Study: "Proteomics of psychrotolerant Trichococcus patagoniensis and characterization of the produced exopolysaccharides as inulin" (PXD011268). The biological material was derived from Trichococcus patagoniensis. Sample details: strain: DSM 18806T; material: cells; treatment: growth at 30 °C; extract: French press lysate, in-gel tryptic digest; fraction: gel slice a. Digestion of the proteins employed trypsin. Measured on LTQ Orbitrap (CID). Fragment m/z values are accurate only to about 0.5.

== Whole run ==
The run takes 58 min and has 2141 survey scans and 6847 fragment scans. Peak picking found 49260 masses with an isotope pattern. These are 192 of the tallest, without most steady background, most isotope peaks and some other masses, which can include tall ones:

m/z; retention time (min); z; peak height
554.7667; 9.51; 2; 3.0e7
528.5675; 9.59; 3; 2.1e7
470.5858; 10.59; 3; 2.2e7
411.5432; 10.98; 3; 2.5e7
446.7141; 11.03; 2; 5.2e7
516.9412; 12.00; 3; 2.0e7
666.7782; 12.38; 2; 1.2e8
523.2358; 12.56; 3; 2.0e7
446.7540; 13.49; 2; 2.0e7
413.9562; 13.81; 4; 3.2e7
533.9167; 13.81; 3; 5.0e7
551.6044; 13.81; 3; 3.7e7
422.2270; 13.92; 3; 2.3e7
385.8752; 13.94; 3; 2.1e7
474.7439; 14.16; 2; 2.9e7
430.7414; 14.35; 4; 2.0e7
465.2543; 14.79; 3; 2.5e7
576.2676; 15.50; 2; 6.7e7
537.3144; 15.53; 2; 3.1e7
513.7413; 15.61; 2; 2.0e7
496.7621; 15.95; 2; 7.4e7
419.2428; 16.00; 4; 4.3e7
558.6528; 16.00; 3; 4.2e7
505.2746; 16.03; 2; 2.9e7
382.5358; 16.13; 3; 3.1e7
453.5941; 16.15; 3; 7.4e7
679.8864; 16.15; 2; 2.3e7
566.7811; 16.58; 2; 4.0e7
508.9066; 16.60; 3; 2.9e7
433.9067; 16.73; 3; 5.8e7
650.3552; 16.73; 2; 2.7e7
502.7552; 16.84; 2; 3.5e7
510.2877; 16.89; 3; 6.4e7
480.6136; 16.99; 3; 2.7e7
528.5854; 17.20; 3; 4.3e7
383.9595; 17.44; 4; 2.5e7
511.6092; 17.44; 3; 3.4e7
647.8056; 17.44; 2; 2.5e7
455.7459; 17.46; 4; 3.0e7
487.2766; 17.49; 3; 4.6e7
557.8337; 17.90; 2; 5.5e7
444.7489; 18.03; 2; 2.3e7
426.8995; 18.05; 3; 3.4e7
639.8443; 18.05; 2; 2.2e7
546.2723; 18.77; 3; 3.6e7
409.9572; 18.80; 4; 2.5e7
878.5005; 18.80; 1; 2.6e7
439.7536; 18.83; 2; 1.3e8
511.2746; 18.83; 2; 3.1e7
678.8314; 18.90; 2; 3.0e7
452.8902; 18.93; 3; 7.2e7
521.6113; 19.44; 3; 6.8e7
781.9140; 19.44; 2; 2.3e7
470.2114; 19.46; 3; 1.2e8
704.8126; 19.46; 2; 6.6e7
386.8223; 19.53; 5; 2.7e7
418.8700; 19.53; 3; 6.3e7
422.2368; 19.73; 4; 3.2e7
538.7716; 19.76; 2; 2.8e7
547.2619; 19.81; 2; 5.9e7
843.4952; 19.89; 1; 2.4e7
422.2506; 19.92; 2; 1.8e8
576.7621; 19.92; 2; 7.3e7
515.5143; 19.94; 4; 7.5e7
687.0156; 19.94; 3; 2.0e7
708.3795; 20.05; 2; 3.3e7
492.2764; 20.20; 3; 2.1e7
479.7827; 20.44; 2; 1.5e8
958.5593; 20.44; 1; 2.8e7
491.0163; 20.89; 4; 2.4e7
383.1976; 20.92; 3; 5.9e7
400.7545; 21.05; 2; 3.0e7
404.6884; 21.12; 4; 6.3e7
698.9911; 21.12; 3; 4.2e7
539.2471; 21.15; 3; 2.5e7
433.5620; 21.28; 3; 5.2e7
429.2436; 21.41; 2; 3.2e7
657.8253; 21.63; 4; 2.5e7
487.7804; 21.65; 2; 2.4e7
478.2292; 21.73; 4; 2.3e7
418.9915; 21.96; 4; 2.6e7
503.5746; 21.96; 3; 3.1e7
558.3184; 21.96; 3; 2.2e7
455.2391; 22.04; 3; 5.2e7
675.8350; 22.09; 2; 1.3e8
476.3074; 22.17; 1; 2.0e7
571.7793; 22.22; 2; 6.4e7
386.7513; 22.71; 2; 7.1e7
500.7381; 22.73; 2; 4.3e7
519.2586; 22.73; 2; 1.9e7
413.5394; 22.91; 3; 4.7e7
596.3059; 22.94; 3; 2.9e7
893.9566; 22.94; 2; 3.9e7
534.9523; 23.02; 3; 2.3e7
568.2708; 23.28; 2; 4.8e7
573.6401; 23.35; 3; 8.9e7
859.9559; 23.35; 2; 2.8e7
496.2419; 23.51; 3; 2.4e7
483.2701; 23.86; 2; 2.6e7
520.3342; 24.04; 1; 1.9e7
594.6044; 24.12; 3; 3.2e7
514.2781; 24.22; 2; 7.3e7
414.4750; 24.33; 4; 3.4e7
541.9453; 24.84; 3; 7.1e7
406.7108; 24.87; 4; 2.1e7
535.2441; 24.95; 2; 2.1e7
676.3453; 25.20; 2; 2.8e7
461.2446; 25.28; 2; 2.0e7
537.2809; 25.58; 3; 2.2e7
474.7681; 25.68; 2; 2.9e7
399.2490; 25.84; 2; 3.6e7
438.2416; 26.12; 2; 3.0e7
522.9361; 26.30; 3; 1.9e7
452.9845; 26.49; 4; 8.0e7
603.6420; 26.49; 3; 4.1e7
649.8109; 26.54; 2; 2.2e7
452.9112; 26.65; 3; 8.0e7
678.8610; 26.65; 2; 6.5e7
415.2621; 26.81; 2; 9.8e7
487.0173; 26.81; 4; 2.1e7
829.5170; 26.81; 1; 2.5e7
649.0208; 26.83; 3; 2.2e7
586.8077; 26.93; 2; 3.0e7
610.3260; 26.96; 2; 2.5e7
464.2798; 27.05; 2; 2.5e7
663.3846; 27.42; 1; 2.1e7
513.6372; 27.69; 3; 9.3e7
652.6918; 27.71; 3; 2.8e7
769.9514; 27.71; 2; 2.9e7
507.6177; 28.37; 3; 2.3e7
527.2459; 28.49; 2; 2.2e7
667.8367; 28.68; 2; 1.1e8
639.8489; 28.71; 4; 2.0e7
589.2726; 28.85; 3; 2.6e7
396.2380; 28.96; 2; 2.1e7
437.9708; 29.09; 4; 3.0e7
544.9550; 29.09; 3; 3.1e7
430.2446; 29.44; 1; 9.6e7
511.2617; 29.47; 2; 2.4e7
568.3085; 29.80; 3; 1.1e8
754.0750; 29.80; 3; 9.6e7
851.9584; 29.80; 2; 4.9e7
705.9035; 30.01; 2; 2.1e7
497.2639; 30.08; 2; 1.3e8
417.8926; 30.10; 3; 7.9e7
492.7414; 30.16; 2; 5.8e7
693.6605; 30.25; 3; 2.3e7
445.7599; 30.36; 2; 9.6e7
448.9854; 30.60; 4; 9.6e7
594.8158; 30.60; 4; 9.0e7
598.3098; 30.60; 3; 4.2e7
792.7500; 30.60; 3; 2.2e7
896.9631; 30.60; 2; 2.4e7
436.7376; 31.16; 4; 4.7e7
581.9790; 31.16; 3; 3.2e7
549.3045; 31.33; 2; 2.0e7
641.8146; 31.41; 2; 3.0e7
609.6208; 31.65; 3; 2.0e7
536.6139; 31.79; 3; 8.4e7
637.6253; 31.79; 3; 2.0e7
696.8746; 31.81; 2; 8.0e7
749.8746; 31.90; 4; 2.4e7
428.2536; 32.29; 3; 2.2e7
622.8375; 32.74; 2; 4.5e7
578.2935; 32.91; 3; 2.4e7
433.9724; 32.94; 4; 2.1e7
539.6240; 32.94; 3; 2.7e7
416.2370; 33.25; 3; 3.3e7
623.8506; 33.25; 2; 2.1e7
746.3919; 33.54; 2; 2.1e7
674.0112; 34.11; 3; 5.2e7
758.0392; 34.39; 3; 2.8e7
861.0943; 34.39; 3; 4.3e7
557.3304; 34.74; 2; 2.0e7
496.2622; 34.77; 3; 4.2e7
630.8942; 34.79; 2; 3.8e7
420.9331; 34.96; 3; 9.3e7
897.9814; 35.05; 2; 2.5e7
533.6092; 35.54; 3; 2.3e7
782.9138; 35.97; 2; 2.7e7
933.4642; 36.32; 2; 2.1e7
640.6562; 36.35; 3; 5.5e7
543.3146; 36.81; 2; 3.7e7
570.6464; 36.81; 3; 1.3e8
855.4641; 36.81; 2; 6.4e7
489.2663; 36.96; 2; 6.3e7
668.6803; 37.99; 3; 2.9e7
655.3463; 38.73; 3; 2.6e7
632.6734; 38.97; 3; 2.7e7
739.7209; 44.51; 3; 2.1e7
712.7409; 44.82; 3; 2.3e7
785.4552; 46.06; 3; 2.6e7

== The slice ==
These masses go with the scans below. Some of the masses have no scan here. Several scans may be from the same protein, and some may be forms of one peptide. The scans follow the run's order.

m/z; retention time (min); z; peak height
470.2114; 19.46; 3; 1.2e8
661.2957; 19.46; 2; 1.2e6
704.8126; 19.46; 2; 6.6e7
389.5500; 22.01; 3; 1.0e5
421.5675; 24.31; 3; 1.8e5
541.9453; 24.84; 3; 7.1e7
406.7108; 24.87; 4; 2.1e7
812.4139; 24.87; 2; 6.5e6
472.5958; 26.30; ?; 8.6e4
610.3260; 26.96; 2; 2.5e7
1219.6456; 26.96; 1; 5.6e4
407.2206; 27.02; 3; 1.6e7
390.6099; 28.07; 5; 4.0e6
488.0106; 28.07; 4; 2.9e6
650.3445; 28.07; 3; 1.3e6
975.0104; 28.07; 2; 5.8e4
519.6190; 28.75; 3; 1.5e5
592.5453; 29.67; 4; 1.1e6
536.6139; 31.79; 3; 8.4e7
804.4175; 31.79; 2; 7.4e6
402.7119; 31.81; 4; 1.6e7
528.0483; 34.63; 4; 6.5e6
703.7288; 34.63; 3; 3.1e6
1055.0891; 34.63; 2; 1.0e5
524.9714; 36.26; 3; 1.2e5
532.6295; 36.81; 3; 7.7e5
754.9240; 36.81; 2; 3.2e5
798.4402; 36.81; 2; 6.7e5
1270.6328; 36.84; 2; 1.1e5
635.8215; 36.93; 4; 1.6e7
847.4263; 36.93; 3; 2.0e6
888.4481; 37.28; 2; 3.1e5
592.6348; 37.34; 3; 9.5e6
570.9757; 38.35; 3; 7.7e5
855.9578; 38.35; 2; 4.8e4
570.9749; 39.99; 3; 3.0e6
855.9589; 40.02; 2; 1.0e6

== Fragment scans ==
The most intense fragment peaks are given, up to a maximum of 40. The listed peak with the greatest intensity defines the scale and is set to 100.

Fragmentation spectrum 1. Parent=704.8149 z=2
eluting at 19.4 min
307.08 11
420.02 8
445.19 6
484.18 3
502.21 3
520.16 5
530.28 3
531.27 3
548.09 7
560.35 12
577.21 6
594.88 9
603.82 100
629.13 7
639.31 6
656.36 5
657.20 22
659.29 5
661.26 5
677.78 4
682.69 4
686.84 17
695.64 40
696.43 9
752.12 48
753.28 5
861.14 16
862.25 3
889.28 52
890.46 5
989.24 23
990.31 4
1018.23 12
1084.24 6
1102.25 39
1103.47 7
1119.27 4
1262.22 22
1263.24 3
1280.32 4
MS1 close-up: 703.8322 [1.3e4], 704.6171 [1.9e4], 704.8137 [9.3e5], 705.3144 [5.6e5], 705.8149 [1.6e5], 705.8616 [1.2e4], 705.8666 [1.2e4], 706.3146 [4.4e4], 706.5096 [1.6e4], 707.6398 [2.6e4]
Candidates:
1) SDSTEHGFQLC[Carbamidomethyl]K	99%
From: Aldehyde-alcohol dehydrogenase (C8U37_1337, A0A2T5I843)
Peak annotations: y2 (307.08), y3 (420.02), y4 (548.09), y6 (752.12), y7 (889.28), y7^2+ (445.19), y8 (1018.23), y9 (1119.27), y9^2+ (560.35), y10^2+ (603.82), y11^2+ (661.26), b5 (520.16), b6 (657.20), b8 (861.14), b9 (989.24), b10 (1102.25), b11 (1262.22), y10-H2O^2+ (594.88), b10-H2O (1084.24), a6 (629.13), parent-H2O^2+ (695.64), y6 13C (753.28), b8 13C (862.25), y7 13C (890.46), b9 13C (990.31), b11 13C (1263.24)

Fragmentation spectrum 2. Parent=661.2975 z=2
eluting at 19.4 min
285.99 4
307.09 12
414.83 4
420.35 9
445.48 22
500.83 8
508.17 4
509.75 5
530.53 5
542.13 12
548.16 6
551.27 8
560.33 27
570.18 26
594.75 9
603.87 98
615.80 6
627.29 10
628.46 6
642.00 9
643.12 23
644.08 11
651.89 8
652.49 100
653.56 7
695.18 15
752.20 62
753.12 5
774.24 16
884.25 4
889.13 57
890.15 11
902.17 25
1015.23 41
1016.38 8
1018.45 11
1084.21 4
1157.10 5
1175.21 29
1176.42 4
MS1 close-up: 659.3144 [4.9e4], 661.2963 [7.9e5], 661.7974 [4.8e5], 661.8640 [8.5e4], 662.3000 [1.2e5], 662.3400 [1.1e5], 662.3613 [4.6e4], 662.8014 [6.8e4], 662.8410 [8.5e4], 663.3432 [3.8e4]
Compared with scan 1, this peptide measures about 87.03 Da lighter. The two peak together, so the shorter may have broken off the longer in the ion source. Recurring here: scan 1's y3, y4, y6, y7, y7^2+, y8, y9^2+ and y10^2+. Moved by the same mass: scan 1's b6 to 570.18 (b5 here), b8 to 774.24 (b7 here), b9 to 902.17 (b8 here), b10 to 1015.23 (b9 here), b11 to 1175.21 (b10 here).
Candidates:
1) DSTEHGFQLC[Carbamidomethyl]K	99%
From: Aldehyde-alcohol dehydrogenase (C8U37_1337, A0A2T5I843)
Peak annotations: y2 (307.09), y3 (420.35), y4 (548.16), y5 (695.18), y6 (752.20), y7 (889.13), y7^2+ (445.48), y8 (1018.45), y8^2+ (509.75), y9^2+ (560.33), y10^2+ (603.87), b5 (570.18), b6 (627.29), b7 (774.24), b8 (902.17), b9 (1015.23), b9^2+ (508.17), b10 (1175.21), y8-H2O^2+ (500.83), y9-H2O^2+ (551.27), y10-H2O^2+ (594.75), b3-H2O (285.99), b8-H2O (884.25), a5 (542.13), parent-H2O^2+ (652.49), b6 13C (628.46), y6 13C (753.12), y7 13C (890.15), b9 13C (1016.38)

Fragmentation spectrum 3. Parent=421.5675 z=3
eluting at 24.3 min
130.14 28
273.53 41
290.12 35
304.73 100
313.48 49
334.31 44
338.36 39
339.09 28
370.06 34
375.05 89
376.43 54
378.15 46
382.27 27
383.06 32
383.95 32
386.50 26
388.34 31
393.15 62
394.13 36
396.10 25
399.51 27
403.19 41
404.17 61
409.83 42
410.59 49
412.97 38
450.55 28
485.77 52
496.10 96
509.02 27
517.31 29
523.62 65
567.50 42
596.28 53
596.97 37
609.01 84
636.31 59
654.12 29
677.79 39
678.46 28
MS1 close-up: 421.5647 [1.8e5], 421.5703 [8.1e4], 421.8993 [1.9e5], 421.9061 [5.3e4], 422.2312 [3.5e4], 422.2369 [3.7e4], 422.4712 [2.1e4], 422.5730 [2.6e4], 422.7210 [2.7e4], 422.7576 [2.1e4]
Candidates:
1) EKLSPVLAM[Oxidation]MK	45%
2) EKLSPVLAMM[Oxidation]K	35%
From: Aldehyde-alcohol dehydrogenase (C8U37_1337, A0A2T5I843), if the peptide is right
Peak annotations for the leading candidate: y4 (496.10), y7^2+ (403.19), y10^2+ (567.50)

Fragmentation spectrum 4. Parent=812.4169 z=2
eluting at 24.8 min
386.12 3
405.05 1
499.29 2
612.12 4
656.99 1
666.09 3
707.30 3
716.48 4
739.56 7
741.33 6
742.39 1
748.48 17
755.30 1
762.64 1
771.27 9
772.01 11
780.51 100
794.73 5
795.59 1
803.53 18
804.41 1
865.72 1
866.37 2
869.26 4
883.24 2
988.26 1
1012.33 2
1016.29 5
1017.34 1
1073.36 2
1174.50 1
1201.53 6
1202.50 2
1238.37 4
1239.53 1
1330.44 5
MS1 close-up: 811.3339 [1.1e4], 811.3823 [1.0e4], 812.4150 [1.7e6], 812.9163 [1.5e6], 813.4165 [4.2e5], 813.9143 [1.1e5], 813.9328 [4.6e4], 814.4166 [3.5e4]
Candidates:
1) RNDLIEQFGKEM[Oxidation]K	99%
From: Aldehyde-alcohol dehydrogenase (C8U37_1337, A0A2T5I843)
Peak annotations: y10 (1238.37), b3 (386.12), b5 (612.12), b6 (741.33), b7 (869.26), b8 (1016.29), b9 (1073.36), b10 (1201.53), b11 (1330.44), parent-H2O^2+ (803.53), b6 13C (742.39), b8 13C (1017.34), b10 13C (1202.50), y10 13C (1239.53)

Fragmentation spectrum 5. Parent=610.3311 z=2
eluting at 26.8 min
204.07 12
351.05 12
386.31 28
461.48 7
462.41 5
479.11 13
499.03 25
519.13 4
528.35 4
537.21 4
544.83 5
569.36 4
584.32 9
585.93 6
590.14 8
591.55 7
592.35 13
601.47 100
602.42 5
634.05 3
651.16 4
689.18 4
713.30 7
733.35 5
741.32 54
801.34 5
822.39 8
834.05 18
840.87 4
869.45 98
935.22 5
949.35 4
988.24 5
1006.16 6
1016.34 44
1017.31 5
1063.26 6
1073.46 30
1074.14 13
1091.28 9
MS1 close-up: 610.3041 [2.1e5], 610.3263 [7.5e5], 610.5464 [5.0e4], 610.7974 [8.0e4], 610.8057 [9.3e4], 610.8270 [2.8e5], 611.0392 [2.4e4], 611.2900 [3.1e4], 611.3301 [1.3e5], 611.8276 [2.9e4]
Relative to scan 4, this peptide measures about 404.17 Da lighter. Recurring here: that scan's b3, b6, b7, b8 and b9. Shifted by that mass: that scan's y10 to 834.05 (y7 here).
Candidates:
1) RNDLIEQFGK	99%
From: Aldehyde-alcohol dehydrogenase (C8U37_1337, A0A2T5I843)
Peak annotations: y2 (204.07), y3 (351.05), y4 (479.11), y7 (834.05), y8 (949.35), y9 (1063.26), b3 (386.31), b4 (499.03), b6 (741.32), b7 (869.45), b8 (1016.34), b9 (1073.46), y5-H2O (590.14), a5 (584.32), a6 (713.30), parent-H2O^2+ (601.47), b8 13C (1017.31)

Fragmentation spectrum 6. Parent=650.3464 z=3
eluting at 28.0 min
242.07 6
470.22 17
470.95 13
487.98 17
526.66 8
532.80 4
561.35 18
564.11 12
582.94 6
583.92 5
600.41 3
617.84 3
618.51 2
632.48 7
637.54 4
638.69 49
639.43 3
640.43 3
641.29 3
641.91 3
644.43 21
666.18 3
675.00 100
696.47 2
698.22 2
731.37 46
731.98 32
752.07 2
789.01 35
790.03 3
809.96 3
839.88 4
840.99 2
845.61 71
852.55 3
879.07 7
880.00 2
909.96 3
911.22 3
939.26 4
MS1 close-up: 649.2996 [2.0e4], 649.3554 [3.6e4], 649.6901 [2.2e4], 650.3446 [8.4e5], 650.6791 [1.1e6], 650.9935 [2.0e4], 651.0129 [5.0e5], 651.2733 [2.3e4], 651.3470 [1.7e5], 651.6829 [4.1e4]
Candidates:
1) QMLDLGGLGHSASLHTRR	99%
From: Aldehyde-alcohol dehydrogenase (C8U37_1337, A0A2T5I843)
Peak annotations: y9^2+ (532.80), y10^2+ (561.35), y11^2+ (617.84), y13^2+ (675.00), y14^2+ (731.37), y15^2+ (789.01), y15^3+ (526.66), y16^2+ (845.61), y16^3+ (564.11), y17^2+ (911.22), b16^2+ (809.96), b2-H2O (242.07), b4-H2O (470.22), b6-NH3 (641.29), y14^3+ or b4 (487.98), parent-H2O^3+ (644.43)

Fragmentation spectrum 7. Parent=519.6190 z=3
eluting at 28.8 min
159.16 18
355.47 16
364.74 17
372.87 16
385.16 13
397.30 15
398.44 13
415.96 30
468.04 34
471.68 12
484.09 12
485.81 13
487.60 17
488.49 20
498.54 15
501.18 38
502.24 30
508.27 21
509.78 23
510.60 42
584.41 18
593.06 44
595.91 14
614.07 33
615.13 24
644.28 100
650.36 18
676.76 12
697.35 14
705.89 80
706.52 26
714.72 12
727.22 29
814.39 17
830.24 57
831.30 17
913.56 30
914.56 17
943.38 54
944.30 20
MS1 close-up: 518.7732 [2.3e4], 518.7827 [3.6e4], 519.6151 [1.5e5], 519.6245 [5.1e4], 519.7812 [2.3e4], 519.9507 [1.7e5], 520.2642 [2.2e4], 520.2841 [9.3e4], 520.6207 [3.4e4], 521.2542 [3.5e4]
Candidates:
1) RNNMQWIKLPEK	99%
From: Aldehyde-alcohol dehydrogenase (C8U37_1337, A0A2T5I843)
Peak annotations: y3 (372.87), y5 (614.07), y6 (727.22), y6^2+ (364.74), y7 (913.56), b3 (385.16), b6 (830.24), b6^2+ (415.96), b7 (943.38), b9^2+ (593.06), b11^2+ (705.89), b5 or y10^2+ (644.28), imm(W) (159.16), b6 13C (831.30), y7 13C (914.56), b7 13C (944.30)

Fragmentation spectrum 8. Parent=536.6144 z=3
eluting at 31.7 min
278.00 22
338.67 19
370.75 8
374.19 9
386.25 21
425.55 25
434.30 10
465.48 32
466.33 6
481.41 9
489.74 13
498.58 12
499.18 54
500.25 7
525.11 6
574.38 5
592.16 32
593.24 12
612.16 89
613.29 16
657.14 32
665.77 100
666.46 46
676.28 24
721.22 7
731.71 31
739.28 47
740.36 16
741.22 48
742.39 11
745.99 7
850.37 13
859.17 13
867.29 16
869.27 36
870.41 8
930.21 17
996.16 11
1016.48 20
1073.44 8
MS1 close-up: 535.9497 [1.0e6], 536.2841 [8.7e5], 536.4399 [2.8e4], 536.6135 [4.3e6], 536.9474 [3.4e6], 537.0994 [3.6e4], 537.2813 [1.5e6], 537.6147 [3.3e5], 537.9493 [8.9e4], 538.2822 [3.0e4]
Against scan 4, this peptide measures about 16.00 Da lighter. Recurring here: that scan's b5, b6, b7, b8 and b9.
Candidates:
1) RNDLIEQFGKEMK	99%
From: Aldehyde-alcohol dehydrogenase (C8U37_1337, A0A2T5I843)
Peak annotations: y2 (278.00), y5 (592.16), y6 (739.28), y7 (867.29), y7^2+ (434.30), y8^2+ (498.58), b5 (612.16), b6 (741.22), b7 (869.27), b8 (1016.48), b9 (1073.44), b11^2+ (665.77), b12^2+ (731.71), y6-H2O (721.22), y8-H2O^2+ (489.74), y5 13C (593.24), b5 13C (613.29), y6 13C (740.36), b6 13C (742.39), b7 13C (870.41)

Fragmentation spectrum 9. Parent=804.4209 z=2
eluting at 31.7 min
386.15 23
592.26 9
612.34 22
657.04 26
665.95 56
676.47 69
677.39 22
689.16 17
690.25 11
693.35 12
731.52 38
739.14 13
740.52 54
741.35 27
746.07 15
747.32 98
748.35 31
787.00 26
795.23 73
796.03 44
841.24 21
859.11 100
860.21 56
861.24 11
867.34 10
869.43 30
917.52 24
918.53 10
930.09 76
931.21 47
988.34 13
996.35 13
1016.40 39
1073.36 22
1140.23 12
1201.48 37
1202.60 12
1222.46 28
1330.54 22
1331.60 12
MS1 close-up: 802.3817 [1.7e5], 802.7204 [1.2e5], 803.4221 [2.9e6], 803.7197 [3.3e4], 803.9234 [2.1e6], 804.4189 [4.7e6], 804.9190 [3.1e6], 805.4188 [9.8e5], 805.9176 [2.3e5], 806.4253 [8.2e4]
Same neutral mass as scan 8, at another charge and at about the same time. Recurring here: that scan's b7, b8, b9, b11^2+, b12^2+, y5, y6 and y7.
Candidates:
1) RNDLIEQFGKEMK	99%
From: Aldehyde-alcohol dehydrogenase (C8U37_1337, A0A2T5I843)
Peak annotations: y5 (592.26), y6 (739.14), y7 (867.34), y8 (996.35), y10 (1222.46), b3 (386.15), b5 (612.34), b7 (869.43), b8 (1016.40), b9 (1073.36), b10 (1201.48), b11 (1330.54), b11^2+ (665.95), b12^2+ (731.52), parent-H2O^2+ (795.23), b10 13C (1202.60), b11 13C (1331.60)

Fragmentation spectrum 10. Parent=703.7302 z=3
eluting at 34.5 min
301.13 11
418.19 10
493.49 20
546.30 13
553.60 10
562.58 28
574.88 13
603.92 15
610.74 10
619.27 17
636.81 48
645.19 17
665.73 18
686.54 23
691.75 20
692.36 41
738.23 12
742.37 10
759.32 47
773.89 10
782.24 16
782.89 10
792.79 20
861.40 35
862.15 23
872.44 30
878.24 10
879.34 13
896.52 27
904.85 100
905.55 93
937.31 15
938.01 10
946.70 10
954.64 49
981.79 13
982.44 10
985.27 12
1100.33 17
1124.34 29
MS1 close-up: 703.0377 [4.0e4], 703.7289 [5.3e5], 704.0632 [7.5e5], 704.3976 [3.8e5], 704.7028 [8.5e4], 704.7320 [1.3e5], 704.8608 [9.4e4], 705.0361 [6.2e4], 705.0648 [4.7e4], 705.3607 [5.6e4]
Candidates:
1) NSVSHNVSALDLLNVKTVAK	99%
From: Aldehyde-alcohol dehydrogenase (C8U37_1337, A0A2T5I843)
Peak annotations: y4 (418.19), y5 (546.30), y6 (645.19), y7 (759.32), y8 (872.44), y9 (985.27), y9^2+ (493.49), y13^2+ (686.54), y15^2+ (792.79), y16^2+ (861.40), y16^3+ (574.88), y17^2+ (904.85), y17^3+ (603.92), y18^2+ (954.64), y18^3+ (636.81), y19^3+ (665.73), b3 (301.13), b7 (738.23), b11 (1124.34), b11^2+ (562.58), b12^2+ (619.27), b15^2+ (782.24), b18^2+ (946.70), b19^2+ (981.79), y7-NH3 (742.37), b9-H2O (878.24), b9-NH3 (879.34), b11-H2O^2+ (553.60)

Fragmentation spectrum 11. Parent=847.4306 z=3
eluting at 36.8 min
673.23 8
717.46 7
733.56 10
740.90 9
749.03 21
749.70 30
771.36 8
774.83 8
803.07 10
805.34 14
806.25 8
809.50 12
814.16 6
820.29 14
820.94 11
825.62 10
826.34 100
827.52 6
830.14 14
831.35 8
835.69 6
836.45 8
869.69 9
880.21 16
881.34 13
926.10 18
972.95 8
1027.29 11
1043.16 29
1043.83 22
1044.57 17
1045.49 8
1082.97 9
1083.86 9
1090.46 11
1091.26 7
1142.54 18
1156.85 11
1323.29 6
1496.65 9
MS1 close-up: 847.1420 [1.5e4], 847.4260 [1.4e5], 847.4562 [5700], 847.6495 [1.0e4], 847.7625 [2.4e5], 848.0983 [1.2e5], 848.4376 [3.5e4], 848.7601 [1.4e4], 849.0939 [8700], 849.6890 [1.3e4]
Candidates:
1) NNM[Oxidation]QWIKLPEKVYFEENSVR	99%
From: Aldehyde-alcohol dehydrogenase (C8U37_1337, A0A2T5I843)
Peak annotations: y7 (880.21), y9 (1142.54), y12 (1496.65), y12^2+ (749.03), y13^2+ (805.34), y14^2+ (869.69), y15^2+ (926.10), y17^2+ (1082.97), y18^2+ (1156.85), y18^3+ (771.36), y19^3+ (809.50), b8 (1044.57), b12^2+ (749.70), b17^2+ (1090.46), b5-NH3 (673.23), b8 13C (1045.49)

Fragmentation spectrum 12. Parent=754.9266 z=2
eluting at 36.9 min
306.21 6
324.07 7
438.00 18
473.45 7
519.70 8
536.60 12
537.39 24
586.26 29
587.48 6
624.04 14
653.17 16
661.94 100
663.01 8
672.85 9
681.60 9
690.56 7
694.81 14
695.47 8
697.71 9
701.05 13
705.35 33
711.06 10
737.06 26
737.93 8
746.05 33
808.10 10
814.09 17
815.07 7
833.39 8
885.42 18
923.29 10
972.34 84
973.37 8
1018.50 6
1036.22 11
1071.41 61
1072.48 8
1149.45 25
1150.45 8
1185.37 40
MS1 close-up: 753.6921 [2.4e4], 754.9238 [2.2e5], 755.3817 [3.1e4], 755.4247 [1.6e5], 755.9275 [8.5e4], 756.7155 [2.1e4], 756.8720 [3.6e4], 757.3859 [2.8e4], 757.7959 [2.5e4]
Candidates:
1) VSHNVSALDLLNVK	99%
From: Aldehyde-alcohol dehydrogenase (C8U37_1337, A0A2T5I843)
Peak annotations: y5 (586.26), y6 (701.05), y7 (814.09), y8 (885.42), y9 (972.34), y10 (1071.41), y10^2+ (536.60), y11 (1185.37), y12^2+ (661.94), y13^2+ (705.35), b3 (324.07), b4 (438.00), b6 (624.04), b8 (808.10), b9 (923.29), b10 (1036.22), b11 (1149.45), b10-H2O (1018.50), parent-H2O^2+ (746.05), y7 13C (815.07), y9 13C (973.37), y10 13C (1072.48), b11 13C (1150.45)

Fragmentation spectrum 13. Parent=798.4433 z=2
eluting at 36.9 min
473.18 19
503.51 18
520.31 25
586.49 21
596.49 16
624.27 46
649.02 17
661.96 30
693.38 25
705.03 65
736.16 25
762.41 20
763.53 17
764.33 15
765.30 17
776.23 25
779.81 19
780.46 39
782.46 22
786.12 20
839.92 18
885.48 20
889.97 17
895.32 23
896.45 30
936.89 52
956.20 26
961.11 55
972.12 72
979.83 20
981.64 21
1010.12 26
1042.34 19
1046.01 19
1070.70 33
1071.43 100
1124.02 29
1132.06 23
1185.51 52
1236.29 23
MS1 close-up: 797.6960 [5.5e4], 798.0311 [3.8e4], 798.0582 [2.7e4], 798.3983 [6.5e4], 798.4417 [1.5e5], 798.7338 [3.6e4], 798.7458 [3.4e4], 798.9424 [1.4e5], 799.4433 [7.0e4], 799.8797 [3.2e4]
Relative to scan 12, the neutral mass is about 87.03 Da heavier. The two peak together, so the shorter may have broken off the longer in the ion source. Recurring here: that scan's y5, y8, y9, y10, y11, y12^2+ and y13^2+. Shifted by that mass: that scan's b8 to 895.32 (b9 here).
Candidates:
1) SVSHNVSALDLLNVK	99%
From: Aldehyde-alcohol dehydrogenase (C8U37_1337, A0A2T5I843)
Peak annotations: y4 (473.18), y5 (586.49), y8 (885.48), y9 (972.12), y10 (1071.43), y11 (1185.51), y12^2+ (661.96), y13^2+ (705.03), b6 (624.27), b9 (895.32), b8-NH3 (765.30)

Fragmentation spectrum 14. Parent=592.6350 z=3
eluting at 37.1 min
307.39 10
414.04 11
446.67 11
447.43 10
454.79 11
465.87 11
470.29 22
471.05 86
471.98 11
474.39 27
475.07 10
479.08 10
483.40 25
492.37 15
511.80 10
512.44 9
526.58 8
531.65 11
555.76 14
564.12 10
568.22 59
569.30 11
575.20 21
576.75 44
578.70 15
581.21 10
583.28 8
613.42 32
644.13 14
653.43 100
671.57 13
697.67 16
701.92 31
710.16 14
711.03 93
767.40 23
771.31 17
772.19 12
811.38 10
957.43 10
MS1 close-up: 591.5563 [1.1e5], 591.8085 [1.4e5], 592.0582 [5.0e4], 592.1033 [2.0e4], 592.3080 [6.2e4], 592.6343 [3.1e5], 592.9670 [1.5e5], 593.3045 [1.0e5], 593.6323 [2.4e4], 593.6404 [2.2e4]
Candidates:
1) [Gln->pyro-Glu]-QMLDLGGLGHSASLHTR	99%
From: Aldehyde-alcohol dehydrogenase (C8U37_1337, A0A2T5I843)
Peak annotations: y5 (613.42), y5^2+ (307.39), y7 (771.31), y8^2+ (454.79), y9^2+ (483.40), y11^2+ (568.22), y13^2+ (653.43), y14^2+ (711.03), y15^2+ (767.40), y16^3+ (555.76), b4 (471.05), b8 (811.38), y14-H2O^2+ (701.92), y14^3+ or y9-H2O^2+ (474.39), b4 13C (471.98)

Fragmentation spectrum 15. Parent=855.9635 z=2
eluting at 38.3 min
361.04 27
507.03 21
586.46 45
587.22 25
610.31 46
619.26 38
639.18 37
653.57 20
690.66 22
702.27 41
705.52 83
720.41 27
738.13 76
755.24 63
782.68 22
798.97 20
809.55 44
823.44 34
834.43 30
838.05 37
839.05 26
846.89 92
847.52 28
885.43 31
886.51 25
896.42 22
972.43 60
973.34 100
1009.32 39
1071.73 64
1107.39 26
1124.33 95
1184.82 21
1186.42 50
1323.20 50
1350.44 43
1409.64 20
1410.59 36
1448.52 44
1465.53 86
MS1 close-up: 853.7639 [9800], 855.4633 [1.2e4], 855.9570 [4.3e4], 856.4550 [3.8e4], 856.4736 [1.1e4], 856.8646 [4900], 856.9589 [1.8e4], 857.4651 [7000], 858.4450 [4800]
Relative to scan 10, the neutral mass is about 398.26 Da lighter. Recurring here: that scan's b7, b11, b12^2+ and b15^2+. Shifted by that mass, divided by the ion's charge: that scan's y7 to 361.04 (y3 here), y9 to 587.22 (y5 here), y18^2+ to 755.24 (y14^2+ here).
Candidates:
1) NSVSHNVSALDLLN[Deamidated]VK	95%
From: Aldehyde-alcohol dehydrogenase (C8U37_1337, A0A2T5I843)
Peak annotations: y3 (361.04), y5 (587.22), y6 (702.27), y9 (973.34), y11 (1186.42), y13 (1410.59), y14^2+ (755.24), y15^2+ (798.97), b6 (639.18), b7 (738.13), b9 (896.42), b10 (1009.32), b11 (1124.33), b12^2+ (619.26), b13 (1350.44), b14 (1465.53), b15^2+ (782.68), b5-H2O (507.03), b11-NH3 (1107.39), b14-NH3 (1448.52), parent-H2O^2+ (846.89), parent-NH3^2+ (847.52)

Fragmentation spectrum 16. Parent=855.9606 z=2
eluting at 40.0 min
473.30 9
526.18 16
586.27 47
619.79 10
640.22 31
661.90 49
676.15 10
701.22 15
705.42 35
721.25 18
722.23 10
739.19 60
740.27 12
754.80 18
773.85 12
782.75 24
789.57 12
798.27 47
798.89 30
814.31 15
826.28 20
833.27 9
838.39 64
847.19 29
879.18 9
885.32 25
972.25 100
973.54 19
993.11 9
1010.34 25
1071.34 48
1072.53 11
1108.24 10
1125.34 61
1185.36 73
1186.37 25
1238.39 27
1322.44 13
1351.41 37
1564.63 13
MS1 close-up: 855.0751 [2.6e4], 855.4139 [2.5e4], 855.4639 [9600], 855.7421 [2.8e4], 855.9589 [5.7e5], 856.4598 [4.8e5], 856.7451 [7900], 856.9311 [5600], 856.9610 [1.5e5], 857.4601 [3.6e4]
Compared with scan 13, the neutral mass is about 115.03 Da heavier. Recurring here: that scan's y4, y5, y8, y9, y10, y11, y12^2+ and y13^2+. Moved by the same mass: scan 13's b6 to 739.19 (b7 here), b9 to 1010.34 (b10 here).
Candidates:
1) N[Deamidated]SVSHNVSALDLLNVK	98%
From: Aldehyde-alcohol dehydrogenase (C8U37_1337, A0A2T5I843)
Peak annotations: y4 (473.30), y5 (586.27), y6 (701.22), y7 (814.31), y8 (885.32), y9 (972.25), y10 (1071.34), y11 (1185.36), y12 (1322.44), y12^2+ (661.90), y13^2+ (705.42), y14^2+ (754.80), y15^2+ (798.27), b5 (526.18), b6 (640.22), b7 (739.19), b8 (826.28), b10 (1010.34), b11 (1125.34), b12 (1238.39), b12^2+ (619.79), b13 (1351.41), b13^2+ (676.15), b15 (1564.63), b15^2+ (782.75), b7-H2O (721.25), b9-H2O (879.18), b11-NH3 (1108.24), b7 13C (740.27), y10 13C (1072.53), y11 13C (1186.37)

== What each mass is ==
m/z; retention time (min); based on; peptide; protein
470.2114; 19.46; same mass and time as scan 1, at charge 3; SDSTEHGFQLC[Carbamidomethyl]K; Aldehyde-alcohol dehydrogenase (A0A2T5I843)
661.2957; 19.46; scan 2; DSTEHGFQLC[Carbamidomethyl]K; Aldehyde-alcohol dehydrogenase (A0A2T5I843)
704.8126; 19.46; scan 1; SDSTEHGFQLC[Carbamidomethyl]K; Aldehyde-alcohol dehydrogenase (A0A2T5I843)
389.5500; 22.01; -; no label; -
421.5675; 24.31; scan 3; EKLSPVLAM[Oxidation]MK (only a guess); Aldehyde-alcohol dehydrogenase (A0A2T5I843), if the peptide is right
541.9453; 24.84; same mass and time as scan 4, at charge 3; RNDLIEQFGKEM[Oxidation]K; Aldehyde-alcohol dehydrogenase (A0A2T5I843)
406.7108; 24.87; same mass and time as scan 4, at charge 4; RNDLIEQFGKEM[Oxidation]K; Aldehyde-alcohol dehydrogenase (A0A2T5I843)
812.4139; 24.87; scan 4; RNDLIEQFGKEM[Oxidation]K; Aldehyde-alcohol dehydrogenase (A0A2T5I843)
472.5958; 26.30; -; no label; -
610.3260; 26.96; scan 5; RNDLIEQFGK; Aldehyde-alcohol dehydrogenase (A0A2T5I843)
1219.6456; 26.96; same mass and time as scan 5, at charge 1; RNDLIEQFGK; Aldehyde-alcohol dehydrogenase (A0A2T5I843)
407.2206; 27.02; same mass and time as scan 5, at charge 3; RNDLIEQFGK; Aldehyde-alcohol dehydrogenase (A0A2T5I843)
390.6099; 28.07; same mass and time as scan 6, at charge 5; QMLDLGGLGHSASLHTRR; Aldehyde-alcohol dehydrogenase (A0A2T5I843)
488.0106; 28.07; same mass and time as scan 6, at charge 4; QMLDLGGLGHSASLHTRR; Aldehyde-alcohol dehydrogenase (A0A2T5I843)
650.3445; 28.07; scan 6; QMLDLGGLGHSASLHTRR; Aldehyde-alcohol dehydrogenase (A0A2T5I843)
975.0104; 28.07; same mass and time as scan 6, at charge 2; QMLDLGGLGHSASLHTRR; Aldehyde-alcohol dehydrogenase (A0A2T5I843)
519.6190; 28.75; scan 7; RNNMQWIKLPEK; Aldehyde-alcohol dehydrogenase (A0A2T5I843)
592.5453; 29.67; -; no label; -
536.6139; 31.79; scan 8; RNDLIEQFGKEMK; Aldehyde-alcohol dehydrogenase (A0A2T5I843)
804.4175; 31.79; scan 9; RNDLIEQFGKEMK; Aldehyde-alcohol dehydrogenase (A0A2T5I843)
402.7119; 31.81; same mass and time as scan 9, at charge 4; RNDLIEQFGKEMK; Aldehyde-alcohol dehydrogenase (A0A2T5I843)
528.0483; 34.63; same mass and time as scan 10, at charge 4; NSVSHNVSALDLLNVKTVAK; Aldehyde-alcohol dehydrogenase (A0A2T5I843)
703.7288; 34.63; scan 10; NSVSHNVSALDLLNVKTVAK; Aldehyde-alcohol dehydrogenase (A0A2T5I843)
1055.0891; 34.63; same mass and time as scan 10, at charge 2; NSVSHNVSALDLLNVKTVAK; Aldehyde-alcohol dehydrogenase (A0A2T5I843)
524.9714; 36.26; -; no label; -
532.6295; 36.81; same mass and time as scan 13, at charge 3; SVSHNVSALDLLNVK; Aldehyde-alcohol dehydrogenase (A0A2T5I843)
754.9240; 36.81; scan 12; VSHNVSALDLLNVK; Aldehyde-alcohol dehydrogenase (A0A2T5I843)
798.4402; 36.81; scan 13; SVSHNVSALDLLNVK; Aldehyde-alcohol dehydrogenase (A0A2T5I843)
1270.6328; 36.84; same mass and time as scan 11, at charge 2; NNM[Oxidation]QWIKLPEKVYFEENSVR; Aldehyde-alcohol dehydrogenase (A0A2T5I843)
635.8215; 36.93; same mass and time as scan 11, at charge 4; NNM[Oxidation]QWIKLPEKVYFEENSVR; Aldehyde-alcohol dehydrogenase (A0A2T5I843)
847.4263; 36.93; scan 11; NNM[Oxidation]QWIKLPEKVYFEENSVR; Aldehyde-alcohol dehydrogenase (A0A2T5I843)
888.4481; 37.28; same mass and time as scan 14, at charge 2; [Gln->pyro-Glu]-QMLDLGGLGHSASLHTR; Aldehyde-alcohol dehydrogenase (A0A2T5I843)
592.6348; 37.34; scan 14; [Gln->pyro-Glu]-QMLDLGGLGHSASLHTR; Aldehyde-alcohol dehydrogenase (A0A2T5I843)
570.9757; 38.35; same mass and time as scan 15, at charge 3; NSVSHNVSALDLLN[Deamidated]VK; Aldehyde-alcohol dehydrogenase (A0A2T5I843)
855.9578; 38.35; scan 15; NSVSHNVSALDLLN[Deamidated]VK; Aldehyde-alcohol dehydrogenase (A0A2T5I843)
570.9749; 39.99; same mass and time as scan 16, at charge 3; N[Deamidated]SVSHNVSALDLLNVK; Aldehyde-alcohol dehydrogenase (A0A2T5I843)
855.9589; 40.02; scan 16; N[Deamidated]SVSHNVSALDLLNVK; Aldehyde-alcohol dehydrogenase (A0A2T5I843)

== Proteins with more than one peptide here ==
- Scans 1, 2, 4, 5, 6, 7, 8, 9, 10, 11, 12, 13, 14, 15 and 16: 12 peptides of Aldehyde-alcohol dehydrogenase (C8U37_1337, A0A2T5I843). These scans cover residues 360-401, 437-456 and 458-478 of its 867 residues. Scan 3 may belong here too.